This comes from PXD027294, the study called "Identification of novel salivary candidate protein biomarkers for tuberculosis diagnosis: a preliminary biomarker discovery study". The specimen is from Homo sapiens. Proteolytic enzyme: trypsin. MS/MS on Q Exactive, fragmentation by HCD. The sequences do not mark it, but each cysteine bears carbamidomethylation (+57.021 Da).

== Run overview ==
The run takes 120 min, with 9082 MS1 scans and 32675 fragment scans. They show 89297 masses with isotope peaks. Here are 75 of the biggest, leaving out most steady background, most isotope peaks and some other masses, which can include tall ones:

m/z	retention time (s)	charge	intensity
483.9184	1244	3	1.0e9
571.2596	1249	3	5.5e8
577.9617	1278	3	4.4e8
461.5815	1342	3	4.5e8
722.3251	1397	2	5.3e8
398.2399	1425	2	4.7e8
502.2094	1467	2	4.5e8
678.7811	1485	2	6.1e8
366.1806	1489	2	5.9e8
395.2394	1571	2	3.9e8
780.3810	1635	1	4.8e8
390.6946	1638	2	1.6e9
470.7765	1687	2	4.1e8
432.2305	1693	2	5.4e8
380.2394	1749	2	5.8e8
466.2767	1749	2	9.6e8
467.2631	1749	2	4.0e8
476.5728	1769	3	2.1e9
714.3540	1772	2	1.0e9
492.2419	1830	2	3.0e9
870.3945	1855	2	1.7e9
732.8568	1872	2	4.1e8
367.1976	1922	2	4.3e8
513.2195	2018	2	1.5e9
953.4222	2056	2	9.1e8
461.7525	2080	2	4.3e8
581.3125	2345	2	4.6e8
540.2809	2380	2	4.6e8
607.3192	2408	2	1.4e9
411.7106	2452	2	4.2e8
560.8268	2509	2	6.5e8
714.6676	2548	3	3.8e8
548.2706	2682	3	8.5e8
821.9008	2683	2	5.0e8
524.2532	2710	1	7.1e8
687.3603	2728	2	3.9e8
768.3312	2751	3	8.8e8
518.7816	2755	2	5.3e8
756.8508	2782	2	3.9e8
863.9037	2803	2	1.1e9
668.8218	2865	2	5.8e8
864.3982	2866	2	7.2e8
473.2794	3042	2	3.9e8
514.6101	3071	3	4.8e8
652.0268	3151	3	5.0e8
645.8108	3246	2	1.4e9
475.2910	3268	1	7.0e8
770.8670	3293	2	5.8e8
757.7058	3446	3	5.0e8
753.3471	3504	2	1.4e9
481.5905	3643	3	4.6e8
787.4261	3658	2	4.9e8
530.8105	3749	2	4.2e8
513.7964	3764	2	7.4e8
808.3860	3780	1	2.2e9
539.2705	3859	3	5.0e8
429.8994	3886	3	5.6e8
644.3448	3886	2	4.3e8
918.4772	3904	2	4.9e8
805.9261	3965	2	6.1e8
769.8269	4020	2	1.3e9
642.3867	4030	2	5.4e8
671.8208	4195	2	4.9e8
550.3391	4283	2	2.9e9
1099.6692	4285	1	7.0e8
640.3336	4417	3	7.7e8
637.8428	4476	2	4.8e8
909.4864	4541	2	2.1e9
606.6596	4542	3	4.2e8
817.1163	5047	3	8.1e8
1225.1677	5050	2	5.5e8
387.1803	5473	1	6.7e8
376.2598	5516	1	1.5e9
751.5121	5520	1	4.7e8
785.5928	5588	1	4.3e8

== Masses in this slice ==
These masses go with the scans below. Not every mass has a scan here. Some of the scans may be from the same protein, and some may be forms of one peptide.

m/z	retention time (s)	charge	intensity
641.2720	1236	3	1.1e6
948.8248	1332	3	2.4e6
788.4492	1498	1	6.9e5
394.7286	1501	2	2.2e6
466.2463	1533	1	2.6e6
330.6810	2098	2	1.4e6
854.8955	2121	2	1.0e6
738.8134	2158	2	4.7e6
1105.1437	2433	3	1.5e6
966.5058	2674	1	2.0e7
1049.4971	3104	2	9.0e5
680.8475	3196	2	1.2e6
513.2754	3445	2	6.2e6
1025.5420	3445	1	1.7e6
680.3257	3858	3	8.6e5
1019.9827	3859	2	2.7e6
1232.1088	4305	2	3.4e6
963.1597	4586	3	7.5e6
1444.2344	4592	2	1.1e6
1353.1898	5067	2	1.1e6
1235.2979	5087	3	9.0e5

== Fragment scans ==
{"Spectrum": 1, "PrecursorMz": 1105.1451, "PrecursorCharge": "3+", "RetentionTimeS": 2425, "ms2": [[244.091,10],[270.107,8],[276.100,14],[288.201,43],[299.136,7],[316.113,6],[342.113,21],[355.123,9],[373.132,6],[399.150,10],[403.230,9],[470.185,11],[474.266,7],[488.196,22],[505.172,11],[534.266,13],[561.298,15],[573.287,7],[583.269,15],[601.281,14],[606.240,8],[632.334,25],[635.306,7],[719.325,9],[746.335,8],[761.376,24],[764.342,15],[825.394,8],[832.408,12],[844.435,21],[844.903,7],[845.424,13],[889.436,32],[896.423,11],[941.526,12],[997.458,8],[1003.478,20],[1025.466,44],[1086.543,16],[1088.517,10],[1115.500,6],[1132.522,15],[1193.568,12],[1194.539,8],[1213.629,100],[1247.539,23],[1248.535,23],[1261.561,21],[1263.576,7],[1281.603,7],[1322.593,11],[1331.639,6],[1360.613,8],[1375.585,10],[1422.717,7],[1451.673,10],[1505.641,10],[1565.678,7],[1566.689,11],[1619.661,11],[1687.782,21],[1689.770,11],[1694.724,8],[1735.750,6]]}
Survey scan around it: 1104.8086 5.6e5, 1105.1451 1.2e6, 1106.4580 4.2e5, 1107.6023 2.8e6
Interpretation: TAMSTPHVAEPAENEQDEQDENGAEASADLR at M+1 (0.55); or TAMSTPHVAEPAEN[+0.9840]EQDEQDENGAEASADLR (0.25); or TAMSTPHVAEPAENEQ[+0.9840]DEQDENGAEASADLR (0.10)
Source protein: Moesin (MSN, P26038)
Identified fragments (best match):
- y2, 288.201
- y3, 403.230
- y4, 474.266
- y5, 561.298
- y6, 632.334
- y7, 761.376
- y8, 832.408
- y9, 889.436
- y10, 1003.478
- y11, 1132.522
- y12, 1247.539
- y13, 1375.585
- y15, 1619.661
- b8, 825.394
- b9, 896.423
- b10, 1025.466
- b12, 1193.568
- b13, 1322.593
- b15, 1565.678
- y11-NH3, 1115.500
- internal-ENE-H2O, 355.123
- internal-ENE, 373.132
- internal-PHVAE, 534.266
- y12 isotope, 1248.535
- b15 isotope, 1566.689

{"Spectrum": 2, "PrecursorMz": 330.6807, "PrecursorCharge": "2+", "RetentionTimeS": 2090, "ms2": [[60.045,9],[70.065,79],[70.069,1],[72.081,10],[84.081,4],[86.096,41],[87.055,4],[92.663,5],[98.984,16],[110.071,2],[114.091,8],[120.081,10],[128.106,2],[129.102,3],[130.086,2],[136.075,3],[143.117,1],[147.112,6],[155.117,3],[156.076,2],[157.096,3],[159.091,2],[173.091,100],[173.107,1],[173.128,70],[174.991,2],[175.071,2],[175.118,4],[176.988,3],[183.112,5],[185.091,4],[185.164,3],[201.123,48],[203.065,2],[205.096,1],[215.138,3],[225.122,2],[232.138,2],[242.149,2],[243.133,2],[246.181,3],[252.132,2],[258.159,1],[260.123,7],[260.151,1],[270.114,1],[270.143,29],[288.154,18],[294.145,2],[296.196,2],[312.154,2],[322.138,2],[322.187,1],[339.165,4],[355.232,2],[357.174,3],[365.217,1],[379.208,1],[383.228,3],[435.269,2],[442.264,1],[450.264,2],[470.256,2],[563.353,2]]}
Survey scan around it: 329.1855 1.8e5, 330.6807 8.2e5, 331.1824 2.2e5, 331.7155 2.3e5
Interpretation: SLSLSPG (0.80)
Source protein: Immunoglobulin gamma-1 heavy chain (P0DOX5) (or a close relative), if the peptide is right
Identified fragments:
- y2, 173.091
- y3, 260.123
- b2, 201.123
- b3, 288.154
- b2-H2O, 183.112
- b3-H2O, 270.143
- b4-H2O, 383.228
- b5-H2O, 470.256
- a1, 60.045
- a2, 173.128
- internal-SP-CO, 157.096
- internal-SP, 185.091
- immonium P, 70.065
- immonium L/I, 86.096

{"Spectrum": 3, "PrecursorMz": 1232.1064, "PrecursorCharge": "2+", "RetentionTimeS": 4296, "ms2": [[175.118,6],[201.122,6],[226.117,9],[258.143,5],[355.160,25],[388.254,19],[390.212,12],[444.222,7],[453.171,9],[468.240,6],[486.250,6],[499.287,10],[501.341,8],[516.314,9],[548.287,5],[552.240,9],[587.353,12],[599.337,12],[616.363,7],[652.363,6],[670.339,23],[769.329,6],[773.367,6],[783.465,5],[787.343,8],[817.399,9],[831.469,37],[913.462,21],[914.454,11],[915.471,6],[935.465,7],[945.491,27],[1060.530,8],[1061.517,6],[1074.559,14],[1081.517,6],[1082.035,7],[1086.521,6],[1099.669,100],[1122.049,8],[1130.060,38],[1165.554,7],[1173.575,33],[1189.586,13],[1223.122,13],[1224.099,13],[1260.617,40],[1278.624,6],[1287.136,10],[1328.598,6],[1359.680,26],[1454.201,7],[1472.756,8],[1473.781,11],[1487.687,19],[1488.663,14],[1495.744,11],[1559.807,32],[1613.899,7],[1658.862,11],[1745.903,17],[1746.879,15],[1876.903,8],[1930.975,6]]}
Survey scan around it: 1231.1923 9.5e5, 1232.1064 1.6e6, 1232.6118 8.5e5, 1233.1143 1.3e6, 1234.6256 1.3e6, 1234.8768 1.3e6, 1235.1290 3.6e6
Interpretation: VSNGAGTMSVSLVADENPFAQGALK (0.99)
Source protein: Gelsolin (GSN, P06396)
Identified fragments:
- y4, 388.254
- y5, 516.314
- y6, 587.353
- y8, 831.469
- y10, 1074.559
- y11, 1189.586
- y12, 1260.617
- y13, 1359.680
- y14, 1472.756
- y15, 1559.807
- y16, 1658.862
- y17, 1745.903
- y22 2+, 1082.035
- b19, 1876.903
- y5-NH3, 499.287
- y23-H2O 2+, 1130.060
- y24-H2O 2+, 1173.575
- b9-H2O, 787.343
- b12-H2O, 1086.521
- prec-H2O 2+, 1223.122
- internal-SL, 201.122
- internal-PFAQ, 444.222

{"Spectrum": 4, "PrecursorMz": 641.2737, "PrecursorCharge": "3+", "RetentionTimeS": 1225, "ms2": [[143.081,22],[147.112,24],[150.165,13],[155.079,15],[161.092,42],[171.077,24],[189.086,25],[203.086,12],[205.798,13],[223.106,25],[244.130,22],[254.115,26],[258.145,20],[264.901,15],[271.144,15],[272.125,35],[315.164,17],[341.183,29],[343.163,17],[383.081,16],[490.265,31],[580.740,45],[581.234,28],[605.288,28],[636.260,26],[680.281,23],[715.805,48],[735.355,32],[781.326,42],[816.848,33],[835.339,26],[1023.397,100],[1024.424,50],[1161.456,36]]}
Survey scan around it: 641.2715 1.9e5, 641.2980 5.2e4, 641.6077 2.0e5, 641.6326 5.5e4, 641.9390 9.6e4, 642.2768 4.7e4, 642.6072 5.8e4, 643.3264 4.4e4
Interpretation: TSTAMAAQHGMDDDGTGQK (0.99)
Source protein: Gelsolin (GSN, P06396)
Identified fragments:
- y1, 147.112
- y5, 490.265
- y6, 605.288
- y8, 835.339
- y10, 1023.397
- y11 2+, 580.740
- y13 2+, 680.281
- y14 2+, 715.805
- y15 2+, 781.326
- y16 2+, 816.848
- b2, 189.086
- y2-NH3, 258.145
- y3-NH3, 315.164
- y12-NH3 2+, 636.260
- b2-H2O, 171.077
- b3-H2O, 272.125
- b4-H2O, 343.163
- a2, 161.092
- internal-AA, 143.081
- internal-AM, 203.086

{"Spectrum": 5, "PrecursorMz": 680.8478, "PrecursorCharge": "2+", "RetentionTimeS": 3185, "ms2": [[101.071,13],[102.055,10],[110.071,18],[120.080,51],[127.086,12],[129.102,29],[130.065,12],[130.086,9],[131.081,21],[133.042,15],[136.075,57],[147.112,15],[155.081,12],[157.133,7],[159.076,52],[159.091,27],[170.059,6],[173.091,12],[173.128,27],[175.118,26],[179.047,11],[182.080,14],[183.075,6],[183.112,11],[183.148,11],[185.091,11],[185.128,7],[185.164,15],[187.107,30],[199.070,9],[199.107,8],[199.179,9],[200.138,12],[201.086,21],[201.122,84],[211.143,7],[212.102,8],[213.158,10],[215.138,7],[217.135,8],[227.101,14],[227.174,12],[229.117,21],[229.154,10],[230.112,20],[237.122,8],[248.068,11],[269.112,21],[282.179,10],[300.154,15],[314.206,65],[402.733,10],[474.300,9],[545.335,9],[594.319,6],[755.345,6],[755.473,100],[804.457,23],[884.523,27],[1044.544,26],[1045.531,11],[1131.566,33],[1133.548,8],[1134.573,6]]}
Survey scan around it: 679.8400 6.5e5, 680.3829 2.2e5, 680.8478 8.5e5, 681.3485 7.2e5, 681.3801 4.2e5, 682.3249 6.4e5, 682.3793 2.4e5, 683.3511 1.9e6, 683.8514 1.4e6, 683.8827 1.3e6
Interpretation: SAASCEPLASVLR (0.99)
Source protein: Ribonuclease inhibitor (RNH1, P13489)
Identified fragments:
- y1, 175.118
- y4, 474.300
- y5, 545.335
- y7, 755.473
- y8, 884.523
- y9, 1044.544
- y10, 1131.566
- b2, 159.076
- b3, 230.112
- b3-H2O, 212.102
- a2, 131.081
- internal-PLA, 282.179
- immonium E, 102.055
- immonium C(cam), 133.042

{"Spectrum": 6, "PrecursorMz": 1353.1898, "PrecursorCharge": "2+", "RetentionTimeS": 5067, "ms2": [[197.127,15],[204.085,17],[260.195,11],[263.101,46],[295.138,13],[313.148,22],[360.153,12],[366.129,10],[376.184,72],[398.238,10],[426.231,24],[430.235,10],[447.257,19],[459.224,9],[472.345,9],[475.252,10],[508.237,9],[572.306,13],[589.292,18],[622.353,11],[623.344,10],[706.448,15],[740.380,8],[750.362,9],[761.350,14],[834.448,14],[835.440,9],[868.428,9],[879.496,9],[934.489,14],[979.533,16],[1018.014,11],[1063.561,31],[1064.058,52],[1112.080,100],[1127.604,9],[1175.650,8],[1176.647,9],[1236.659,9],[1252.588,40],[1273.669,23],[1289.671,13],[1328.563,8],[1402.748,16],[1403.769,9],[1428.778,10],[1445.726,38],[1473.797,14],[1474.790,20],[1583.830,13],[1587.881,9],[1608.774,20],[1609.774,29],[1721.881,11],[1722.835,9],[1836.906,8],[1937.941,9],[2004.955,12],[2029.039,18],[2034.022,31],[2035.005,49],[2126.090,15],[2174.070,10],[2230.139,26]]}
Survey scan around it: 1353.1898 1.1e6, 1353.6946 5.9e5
Interpretation: FDLVPVPTN[+0.9840]LYGDFFTGDAYVILK (0.95)
Source protein: Gelsolin (GSN, P06396)
Identified fragments:
- y2, 260.195
- y4, 472.345
- y6, 706.448
- y9, 979.533
- y11, 1273.669
- y13, 1445.726
- y14, 1608.774
- y15, 1721.881
- y16, 1836.906
- y17, 1937.941
- y18, 2035.005
- y18 2+, 1018.014
- b2, 263.101
- b3, 376.184
- b4, 475.252
- b5, 572.306
- a4, 447.257
- y14 isotope, 1609.774

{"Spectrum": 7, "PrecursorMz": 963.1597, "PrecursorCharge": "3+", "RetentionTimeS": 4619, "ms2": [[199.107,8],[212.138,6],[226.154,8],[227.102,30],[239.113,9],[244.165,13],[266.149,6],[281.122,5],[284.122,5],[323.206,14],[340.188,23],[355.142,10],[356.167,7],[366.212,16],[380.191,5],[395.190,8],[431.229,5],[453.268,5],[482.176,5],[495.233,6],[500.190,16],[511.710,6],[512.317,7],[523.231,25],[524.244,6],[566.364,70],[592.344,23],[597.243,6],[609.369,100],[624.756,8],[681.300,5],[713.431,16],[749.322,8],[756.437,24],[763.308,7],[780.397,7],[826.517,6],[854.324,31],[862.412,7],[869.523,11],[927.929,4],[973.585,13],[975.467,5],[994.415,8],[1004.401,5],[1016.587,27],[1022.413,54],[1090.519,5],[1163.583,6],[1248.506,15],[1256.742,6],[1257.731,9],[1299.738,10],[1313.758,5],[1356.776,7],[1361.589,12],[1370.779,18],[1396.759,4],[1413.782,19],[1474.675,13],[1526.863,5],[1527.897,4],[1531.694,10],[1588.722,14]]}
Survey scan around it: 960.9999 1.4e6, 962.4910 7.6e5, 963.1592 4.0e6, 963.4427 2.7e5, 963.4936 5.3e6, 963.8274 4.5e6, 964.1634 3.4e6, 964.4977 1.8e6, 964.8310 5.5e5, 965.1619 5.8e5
Interpretation: THTCPPCPAPELLGGPSVFLFPPK[+43.0058]PK (0.90)
Source protein: Immunoglobulin gamma-1 heavy chain (P0DOX5) (or a close relative)
Identified fragments:
- y2, 244.165
- y4, 512.317
- y5, 609.369
- y6, 756.437
- y7, 869.523
- y8, 1016.587
- y11, 1299.738
- y13, 1413.782
- y14, 1526.863
- b2, 239.113
- b4, 500.190
- b5, 597.243
- b7, 854.324
- b9, 1022.413
- b9 2+, 511.710
- b11, 1248.506
- b11 2+, 624.756
- b12, 1361.589
- b12 2+, 681.300
- b13, 1474.675
- b14, 1531.694
- b15, 1588.722
- y2-H2O, 226.154
- y5-NH3, 592.344
- y13-NH3, 1396.759
- b4-H2O, 482.176
- b9-H2O, 1004.401
- a9, 994.415
- internal-PE-CO, 199.107
- internal-PE, 227.102
- internal-PAP, 266.149
- internal-PEL, 340.188
- internal-CPP, 355.142
- internal-PPK[+43.0058], 366.212
- internal-PAPE, 395.190
- internal-PSVF, 431.229
- internal-PELL, 453.268
- internal-PPCPA, 523.231

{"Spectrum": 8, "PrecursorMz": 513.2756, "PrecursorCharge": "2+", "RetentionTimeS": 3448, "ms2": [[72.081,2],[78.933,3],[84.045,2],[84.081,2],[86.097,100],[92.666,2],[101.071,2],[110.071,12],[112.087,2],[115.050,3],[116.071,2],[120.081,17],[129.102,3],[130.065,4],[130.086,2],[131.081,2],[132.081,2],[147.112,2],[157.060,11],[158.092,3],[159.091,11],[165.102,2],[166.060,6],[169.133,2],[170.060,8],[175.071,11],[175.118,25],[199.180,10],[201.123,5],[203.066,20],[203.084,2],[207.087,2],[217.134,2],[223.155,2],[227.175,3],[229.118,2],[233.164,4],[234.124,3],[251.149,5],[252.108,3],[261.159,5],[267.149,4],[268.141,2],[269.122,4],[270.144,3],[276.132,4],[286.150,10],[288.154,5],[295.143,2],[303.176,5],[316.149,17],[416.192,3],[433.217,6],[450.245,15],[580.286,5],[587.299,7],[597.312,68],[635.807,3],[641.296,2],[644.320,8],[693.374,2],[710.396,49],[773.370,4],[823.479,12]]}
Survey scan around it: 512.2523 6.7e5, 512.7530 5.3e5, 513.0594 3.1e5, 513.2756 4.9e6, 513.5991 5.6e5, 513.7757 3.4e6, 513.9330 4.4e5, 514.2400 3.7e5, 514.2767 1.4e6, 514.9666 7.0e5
Interpretation: SDIIFFQR (0.99)
Source protein: Interleukin-18 (IL18, Q14116)
Identified fragments:
- y1, 175.118
- y2, 303.176
- y3, 450.245
- y4, 597.312
- y5, 710.396
- y6, 823.479
- b2, 203.066
- b3, 316.149
- y1-NH3, 158.092
- y2-NH3, 286.150
- y3-NH3, 433.217
- y4-NH3, 580.286
- y5-NH3, 693.374
- a2, 175.071
- a3, 288.154
- internal-II-CO, 199.180
- internal-DI-CO, 201.123
- internal-II, 227.175
- internal-DI, 229.118
- internal-IF-CO, 233.164
- internal-IF, 261.159
- internal-FF-CO, 267.149
- internal-FQ, 276.132
- internal-FF, 295.143
- immonium Q-NH3, 84.045
- immonium L/I, 86.097
- immonium Q, 101.071
- immonium R-NH3, 112.087
- immonium F, 120.081

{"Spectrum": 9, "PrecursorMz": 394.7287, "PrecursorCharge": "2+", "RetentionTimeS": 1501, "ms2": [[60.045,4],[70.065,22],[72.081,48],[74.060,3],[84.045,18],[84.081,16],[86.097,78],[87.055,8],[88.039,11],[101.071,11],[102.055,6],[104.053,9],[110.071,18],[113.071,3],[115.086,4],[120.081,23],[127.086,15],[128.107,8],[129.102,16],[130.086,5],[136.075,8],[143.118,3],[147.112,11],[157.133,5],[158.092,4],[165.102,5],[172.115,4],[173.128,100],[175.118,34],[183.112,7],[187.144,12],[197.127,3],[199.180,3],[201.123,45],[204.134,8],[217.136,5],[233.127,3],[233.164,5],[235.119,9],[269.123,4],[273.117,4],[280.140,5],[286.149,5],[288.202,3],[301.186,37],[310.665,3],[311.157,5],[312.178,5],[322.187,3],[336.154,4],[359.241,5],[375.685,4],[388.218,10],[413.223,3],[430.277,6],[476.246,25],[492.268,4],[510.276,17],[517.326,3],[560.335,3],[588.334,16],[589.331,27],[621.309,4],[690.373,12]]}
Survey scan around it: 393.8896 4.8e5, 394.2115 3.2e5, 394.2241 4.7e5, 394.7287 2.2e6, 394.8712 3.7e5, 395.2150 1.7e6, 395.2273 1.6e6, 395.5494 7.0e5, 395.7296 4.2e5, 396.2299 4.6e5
Interpretation: SLSLSPGK (0.99)
Source protein: Immunoglobulin gamma-1 heavy chain (P0DOX5)
Identified fragments:
- y1, 147.112
- y2, 204.134
- y3, 301.186
- y4, 388.218
- y6, 588.334
- b2, 201.123
- y1-H2O, 129.102
- y1-NH3, 130.086
- b2-H2O, 183.112
- a1, 60.045
- a2, 173.128
- immonium P, 70.065
- immonium K-NH3, 84.081
- immonium L/I, 86.097

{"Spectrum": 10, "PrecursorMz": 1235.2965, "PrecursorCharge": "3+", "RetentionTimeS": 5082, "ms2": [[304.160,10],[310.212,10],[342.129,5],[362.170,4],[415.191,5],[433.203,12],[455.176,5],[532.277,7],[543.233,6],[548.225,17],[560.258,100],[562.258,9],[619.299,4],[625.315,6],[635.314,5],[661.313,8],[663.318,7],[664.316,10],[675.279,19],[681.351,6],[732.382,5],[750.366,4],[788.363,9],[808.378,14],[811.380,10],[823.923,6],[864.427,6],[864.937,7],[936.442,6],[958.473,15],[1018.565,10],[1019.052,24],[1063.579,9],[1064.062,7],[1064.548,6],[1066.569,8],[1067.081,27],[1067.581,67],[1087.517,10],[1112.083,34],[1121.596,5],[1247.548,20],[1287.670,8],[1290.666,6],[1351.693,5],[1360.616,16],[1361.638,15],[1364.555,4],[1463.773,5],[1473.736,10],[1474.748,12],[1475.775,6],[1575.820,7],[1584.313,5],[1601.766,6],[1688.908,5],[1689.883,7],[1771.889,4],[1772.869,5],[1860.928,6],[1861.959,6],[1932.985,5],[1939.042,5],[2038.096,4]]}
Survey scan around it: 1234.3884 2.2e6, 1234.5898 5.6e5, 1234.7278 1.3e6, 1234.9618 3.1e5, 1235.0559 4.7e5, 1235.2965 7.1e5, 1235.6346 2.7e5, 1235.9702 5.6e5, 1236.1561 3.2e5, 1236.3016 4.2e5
Interpretation: TLPTLQELHLSDNLLGDAGLQLLCEGLLDPQCR at M+1 (0.40); or TLPTLQELHLSDN[+0.9840]LLGDAGLQLLCEGLLDPQCR (0.25); or TLPTLQ[+0.9840]ELHLSDNLLGDAGLQLLCEGLLDPQCR (0.10)
Source protein: Ribonuclease inhibitor (RNH1, P13489), if the peptide is right
Identified fragments (best match):
- y4, 560.258
- y5, 675.279
- y6, 788.363
- y8, 958.473
- y9, 1087.517
- y10, 1247.548
- y11, 1360.616
- y12, 1473.736
- y13, 1601.766
- y15, 1771.889
- y19 2+, 1064.548
- b14, 1575.820
- b15, 1688.908
- b17, 1860.928
- y4-NH3, 543.233
- y20-H2O 2+, 1112.083
- y12 isotope, 1474.748

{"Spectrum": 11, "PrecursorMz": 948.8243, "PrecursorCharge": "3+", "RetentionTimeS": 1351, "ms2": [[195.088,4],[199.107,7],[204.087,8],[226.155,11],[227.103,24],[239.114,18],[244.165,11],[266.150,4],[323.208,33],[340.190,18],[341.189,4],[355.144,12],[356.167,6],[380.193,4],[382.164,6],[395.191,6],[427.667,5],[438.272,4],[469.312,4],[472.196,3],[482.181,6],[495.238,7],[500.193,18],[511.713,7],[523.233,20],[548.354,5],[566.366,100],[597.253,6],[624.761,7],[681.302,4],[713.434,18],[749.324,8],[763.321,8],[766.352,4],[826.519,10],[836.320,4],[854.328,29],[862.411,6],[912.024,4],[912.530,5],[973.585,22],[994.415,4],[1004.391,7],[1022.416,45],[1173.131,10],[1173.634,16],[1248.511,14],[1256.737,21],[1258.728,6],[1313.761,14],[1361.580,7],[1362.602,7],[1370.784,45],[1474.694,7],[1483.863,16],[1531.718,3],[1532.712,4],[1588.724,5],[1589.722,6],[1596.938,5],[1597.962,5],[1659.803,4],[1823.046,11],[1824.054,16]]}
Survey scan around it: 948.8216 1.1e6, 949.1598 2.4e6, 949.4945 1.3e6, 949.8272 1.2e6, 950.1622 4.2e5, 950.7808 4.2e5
Compared with scan 7, the neutral mass is about 43.01 Da lighter. The peaks in common include that scan's b9, b9 2+, b11, b11 2+, b12 2+, b13, b15 and y2. Shifted by that mass: scan 7's y4 to 469.312, y5 to 566.366, y6 to 713.434, y7 to 826.519, y8 to 973.585.
Interpretation: THTCPPCPAPELLGGPSVFLFPPKPK (0.98)
Source protein: Immunoglobulin gamma-1 heavy chain (P0DOX5) (or a close relative)
Identified fragments:
- y2, 244.165
- y4, 469.312
- y5, 566.366
- y6, 713.434
- y7, 826.519
- y8, 973.585
- y11, 1256.737
- y12, 1313.761
- y13, 1370.784
- y14, 1483.863
- y15, 1596.938
- y17, 1823.046
- y17 2+, 912.024
- y22 2+, 1173.131
- b2, 239.114
- b4, 500.193
- b7, 854.328
- b7 2+, 427.667
- b9, 1022.416
- b9 2+, 511.713
- b11, 1248.511
- b11 2+, 624.761
- b12 2+, 681.302
- b13, 1474.694
- b14 2+, 766.352
- b15, 1588.724
- y2-H2O, 226.155
- b4-H2O, 482.181
- b7-H2O, 836.320
- a4, 472.196
- internal-PE-CO, 199.107
- internal-PE, 227.103
- internal-PAP, 266.150
- internal-PPK, 323.208
- internal-CPP, 355.144
- internal-PAPE, 395.191
- internal-PPCPA, 523.233
- y17 2+ isotope, 912.530
- y22 2+ isotope, 1173.634
- b15 isotope, 1589.722
- y17 isotope, 1824.054

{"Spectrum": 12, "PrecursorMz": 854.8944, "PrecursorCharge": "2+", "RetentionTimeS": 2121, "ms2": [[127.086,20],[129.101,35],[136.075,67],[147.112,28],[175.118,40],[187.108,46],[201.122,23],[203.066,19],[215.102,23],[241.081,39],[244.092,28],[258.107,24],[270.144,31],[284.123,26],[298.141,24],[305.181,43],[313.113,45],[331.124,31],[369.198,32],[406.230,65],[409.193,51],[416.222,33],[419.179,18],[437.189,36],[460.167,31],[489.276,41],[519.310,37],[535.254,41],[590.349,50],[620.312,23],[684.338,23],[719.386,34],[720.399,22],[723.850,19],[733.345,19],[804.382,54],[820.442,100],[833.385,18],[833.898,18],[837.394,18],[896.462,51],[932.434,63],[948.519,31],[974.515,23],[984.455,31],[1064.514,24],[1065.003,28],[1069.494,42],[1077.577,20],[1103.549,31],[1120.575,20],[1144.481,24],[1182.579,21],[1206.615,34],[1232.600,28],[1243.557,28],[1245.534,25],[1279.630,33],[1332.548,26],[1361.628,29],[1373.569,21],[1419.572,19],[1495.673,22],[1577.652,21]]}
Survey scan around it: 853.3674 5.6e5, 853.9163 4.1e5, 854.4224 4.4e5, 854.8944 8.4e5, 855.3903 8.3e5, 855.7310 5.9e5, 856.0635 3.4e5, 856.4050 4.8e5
Interpretation: DSQEEEK[+43.0058]TEALTSAK (0.90)
Source protein: Gelsolin (GSN, P06396)
Identified fragments:
- y1, 147.112
- y3, 305.181
- y4, 406.230
- y5, 519.310
- y6, 590.349
- y7, 719.386
- y8, 820.442
- y10, 1120.575
- b2, 203.066
- b3, 331.124
- b4, 460.167
- y1-H2O, 129.101
- y2-NH3, 201.122
- y9-NH3, 974.515
- y10-NH3, 1103.549
- y11-NH3, 1232.600
- y12-NH3, 1361.628
- b3-H2O, 313.113

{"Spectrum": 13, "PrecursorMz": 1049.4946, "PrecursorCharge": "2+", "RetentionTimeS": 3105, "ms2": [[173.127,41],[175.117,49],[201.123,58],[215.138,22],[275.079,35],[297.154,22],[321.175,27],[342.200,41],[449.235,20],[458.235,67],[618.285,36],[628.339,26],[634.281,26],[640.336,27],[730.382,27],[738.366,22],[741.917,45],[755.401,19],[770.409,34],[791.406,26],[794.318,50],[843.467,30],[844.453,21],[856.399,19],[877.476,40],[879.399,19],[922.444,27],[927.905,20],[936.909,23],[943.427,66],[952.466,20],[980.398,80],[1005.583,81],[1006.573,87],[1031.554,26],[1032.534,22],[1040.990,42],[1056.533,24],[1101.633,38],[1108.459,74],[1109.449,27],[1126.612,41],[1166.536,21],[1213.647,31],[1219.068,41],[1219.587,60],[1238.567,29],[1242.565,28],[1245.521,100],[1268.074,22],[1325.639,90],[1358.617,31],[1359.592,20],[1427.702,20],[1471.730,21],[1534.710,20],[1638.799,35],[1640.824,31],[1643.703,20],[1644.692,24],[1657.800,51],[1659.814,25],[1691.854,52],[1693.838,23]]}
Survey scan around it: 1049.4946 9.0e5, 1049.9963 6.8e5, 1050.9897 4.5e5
Interpretation: ILDLGNNIHQWCGSNSNR (0.99)
Source protein: Gelsolin (GSN, P06396)
Identified fragments:
- y1, 175.117
- y6, 634.281
- y7, 794.318
- y8, 980.398
- y9, 1108.459
- y10, 1245.521
- y11, 1358.617
- y14, 1643.703
- b3, 342.200
- y16-NH3 2+, 927.905
- prec-NH3 2+, 1040.990

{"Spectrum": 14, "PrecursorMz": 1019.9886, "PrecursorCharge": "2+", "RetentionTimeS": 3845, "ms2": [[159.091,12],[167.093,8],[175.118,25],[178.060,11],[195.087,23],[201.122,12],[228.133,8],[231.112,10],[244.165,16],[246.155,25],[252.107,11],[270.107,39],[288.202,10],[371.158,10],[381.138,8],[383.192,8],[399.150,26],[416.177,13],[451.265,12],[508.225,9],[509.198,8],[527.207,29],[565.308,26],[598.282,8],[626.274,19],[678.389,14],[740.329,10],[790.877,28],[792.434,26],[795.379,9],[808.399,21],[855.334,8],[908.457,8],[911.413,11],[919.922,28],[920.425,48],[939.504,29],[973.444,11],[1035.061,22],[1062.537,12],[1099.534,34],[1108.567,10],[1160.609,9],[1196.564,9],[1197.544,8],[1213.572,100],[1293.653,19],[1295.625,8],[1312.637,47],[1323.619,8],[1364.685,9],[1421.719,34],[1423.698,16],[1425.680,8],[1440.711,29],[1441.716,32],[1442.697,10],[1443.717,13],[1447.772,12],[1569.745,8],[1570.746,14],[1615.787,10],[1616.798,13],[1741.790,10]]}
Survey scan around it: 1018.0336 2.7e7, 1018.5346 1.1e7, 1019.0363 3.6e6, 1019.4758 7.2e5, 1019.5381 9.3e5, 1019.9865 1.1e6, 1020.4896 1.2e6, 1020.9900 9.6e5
Interpretation: LSPGDEQVNCFNINYLR (0.99)
Source protein: Extracellular matrix protein 1 (ECM1, Q16610)
Identified fragments:
- y1, 175.118
- y2, 288.202
- y3, 451.265
- y4, 565.308
- y5, 678.389
- y6, 792.434
- y7, 939.504
- y8, 1099.534
- y9, 1213.572
- y10, 1312.637
- y11, 1440.711
- y12, 1569.745
- y14, 1741.790
- y15 2+, 919.922
- b2, 201.122
- y10-NH3, 1295.625
- y15-NH3 2+, 911.413
- internal-QV, 228.133
- internal-PGD, 270.107
- internal-PGDE, 399.150
- internal-PGDEQ, 527.207
- internal-PGDEQV, 626.274
- y15 2+ isotope, 920.425
- y11 isotope, 1441.716
- y12 isotope, 1570.746

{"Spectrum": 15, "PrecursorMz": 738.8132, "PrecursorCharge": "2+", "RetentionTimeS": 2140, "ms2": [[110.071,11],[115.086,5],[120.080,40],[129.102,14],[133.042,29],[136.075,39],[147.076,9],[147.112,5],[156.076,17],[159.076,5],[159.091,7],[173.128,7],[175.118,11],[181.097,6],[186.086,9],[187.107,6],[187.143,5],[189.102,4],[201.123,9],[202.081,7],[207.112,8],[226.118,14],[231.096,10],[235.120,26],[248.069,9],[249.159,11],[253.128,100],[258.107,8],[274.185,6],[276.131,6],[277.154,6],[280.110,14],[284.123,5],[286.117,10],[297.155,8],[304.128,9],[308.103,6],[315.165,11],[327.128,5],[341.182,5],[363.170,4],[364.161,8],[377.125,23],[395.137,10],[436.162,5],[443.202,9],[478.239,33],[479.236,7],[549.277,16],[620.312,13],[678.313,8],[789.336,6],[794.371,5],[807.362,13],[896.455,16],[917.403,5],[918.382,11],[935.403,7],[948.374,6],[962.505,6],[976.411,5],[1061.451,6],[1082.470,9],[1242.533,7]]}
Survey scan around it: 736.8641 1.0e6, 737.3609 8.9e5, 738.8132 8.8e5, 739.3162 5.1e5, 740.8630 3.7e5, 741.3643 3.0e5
Interpretation: FSCFQEEAPQPH (0.99)
Source protein: Extracellular matrix protein 1 (ECM1, Q16610)
Identified fragments:
- y1, 156.076
- y2, 253.128
- y4, 478.239
- y5, 549.277
- y6, 678.313
- y7, 807.362
- y8, 935.403
- y9, 1082.470
- y10, 1242.533
- b3, 395.137
- y2-H2O, 235.120
- y3-NH3, 364.161
- y8-H2O, 917.403
- y8-NH3, 918.382
- b3-H2O, 377.125
- a2, 207.112
- internal-PQ, 226.118
- internal-SC, 248.069
- internal-QE, 258.107
- internal-FQ, 276.131
- internal-CF-CO, 280.110
- internal-APQ, 297.155
- internal-CF, 308.103
- internal-CFQ, 436.162
- immonium H, 110.071
- immonium F, 120.080
- immonium C(cam), 133.042

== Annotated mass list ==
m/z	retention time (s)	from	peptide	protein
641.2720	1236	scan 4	TSTAMAAQHGMDDDGTGQK	GSN
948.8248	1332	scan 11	THTCPPCPAPELLGGPSVFLFPPKPK	Immunoglobulin gamma-1 heavy chain (P0DOX5) (or a close relative)
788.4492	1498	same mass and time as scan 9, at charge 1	SLSLSPGK	Immunoglobulin gamma-1 heavy chain (P0DOX5)
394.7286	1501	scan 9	SLSLSPGK	Immunoglobulin gamma-1 heavy chain (P0DOX5)
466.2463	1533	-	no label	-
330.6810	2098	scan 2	SLSLSPG (uncertain)	Immunoglobulin gamma-1 heavy chain (P0DOX5) (or a close relative), if the peptide is right
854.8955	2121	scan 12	DSQEEEK[+43.0058]TEALTSAK	GSN
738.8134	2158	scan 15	FSCFQEEAPQPH	ECM1
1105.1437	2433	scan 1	TAMSTPHVAEPAENEQDEQDENGAEASADLR at M+1 (modification uncertain)	MSN
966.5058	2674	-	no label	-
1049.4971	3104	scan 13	ILDLGNNIHQWCGSNSNR	GSN
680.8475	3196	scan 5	SAASCEPLASVLR	RNH1
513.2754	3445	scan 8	SDIIFFQR	IL18
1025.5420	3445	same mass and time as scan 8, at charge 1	SDIIFFQR	IL18
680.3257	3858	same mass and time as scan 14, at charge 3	LSPGDEQVNCFNINYLR	ECM1
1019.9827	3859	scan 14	LSPGDEQVNCFNINYLR	ECM1
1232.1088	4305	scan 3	VSNGAGTMSVSLVADENPFAQGALK	GSN
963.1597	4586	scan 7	THTCPPCPAPELLGGPSVFLFPPK[+43.0058]PK	Immunoglobulin gamma-1 heavy chain (P0DOX5) (or a close relative)
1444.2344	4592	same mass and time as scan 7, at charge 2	THTCPPCPAPELLGGPSVFLFPPK[+43.0058]PK	Immunoglobulin gamma-1 heavy chain (P0DOX5) (or a close relative)
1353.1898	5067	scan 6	FDLVPVPTN[+0.9840]LYGDFFTGDAYVILK	GSN
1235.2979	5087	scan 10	TLPTLQELHLSDNLLGDAGLQLLCEGLLDPQCR at M+1 (only a guess)	RNH1, if the peptide is right

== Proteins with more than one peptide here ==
- Scans 3, 4, 6, 12 and 13: 5 peptides of Gelsolin (GSN, P06396). These scans cover residues 76-99, 217-234, 303-327, 429-447 and 714-728 of its 782 residues.
- Scans 7, 9 and 11: 2 peptides of Immunoglobulin gamma-1 heavy chain (P0DOX5). These scans cover residues 225-250 and 442-449 of its 449 residues. 1 of the peptides could also come from a close relative. Scan 2 may belong here too.
- Scans 14 and 15: 2 peptides of Extracellular matrix protein 1 (ECM1, Q16610). These scans cover residues 267-278 and 489-505 of its 540 residues.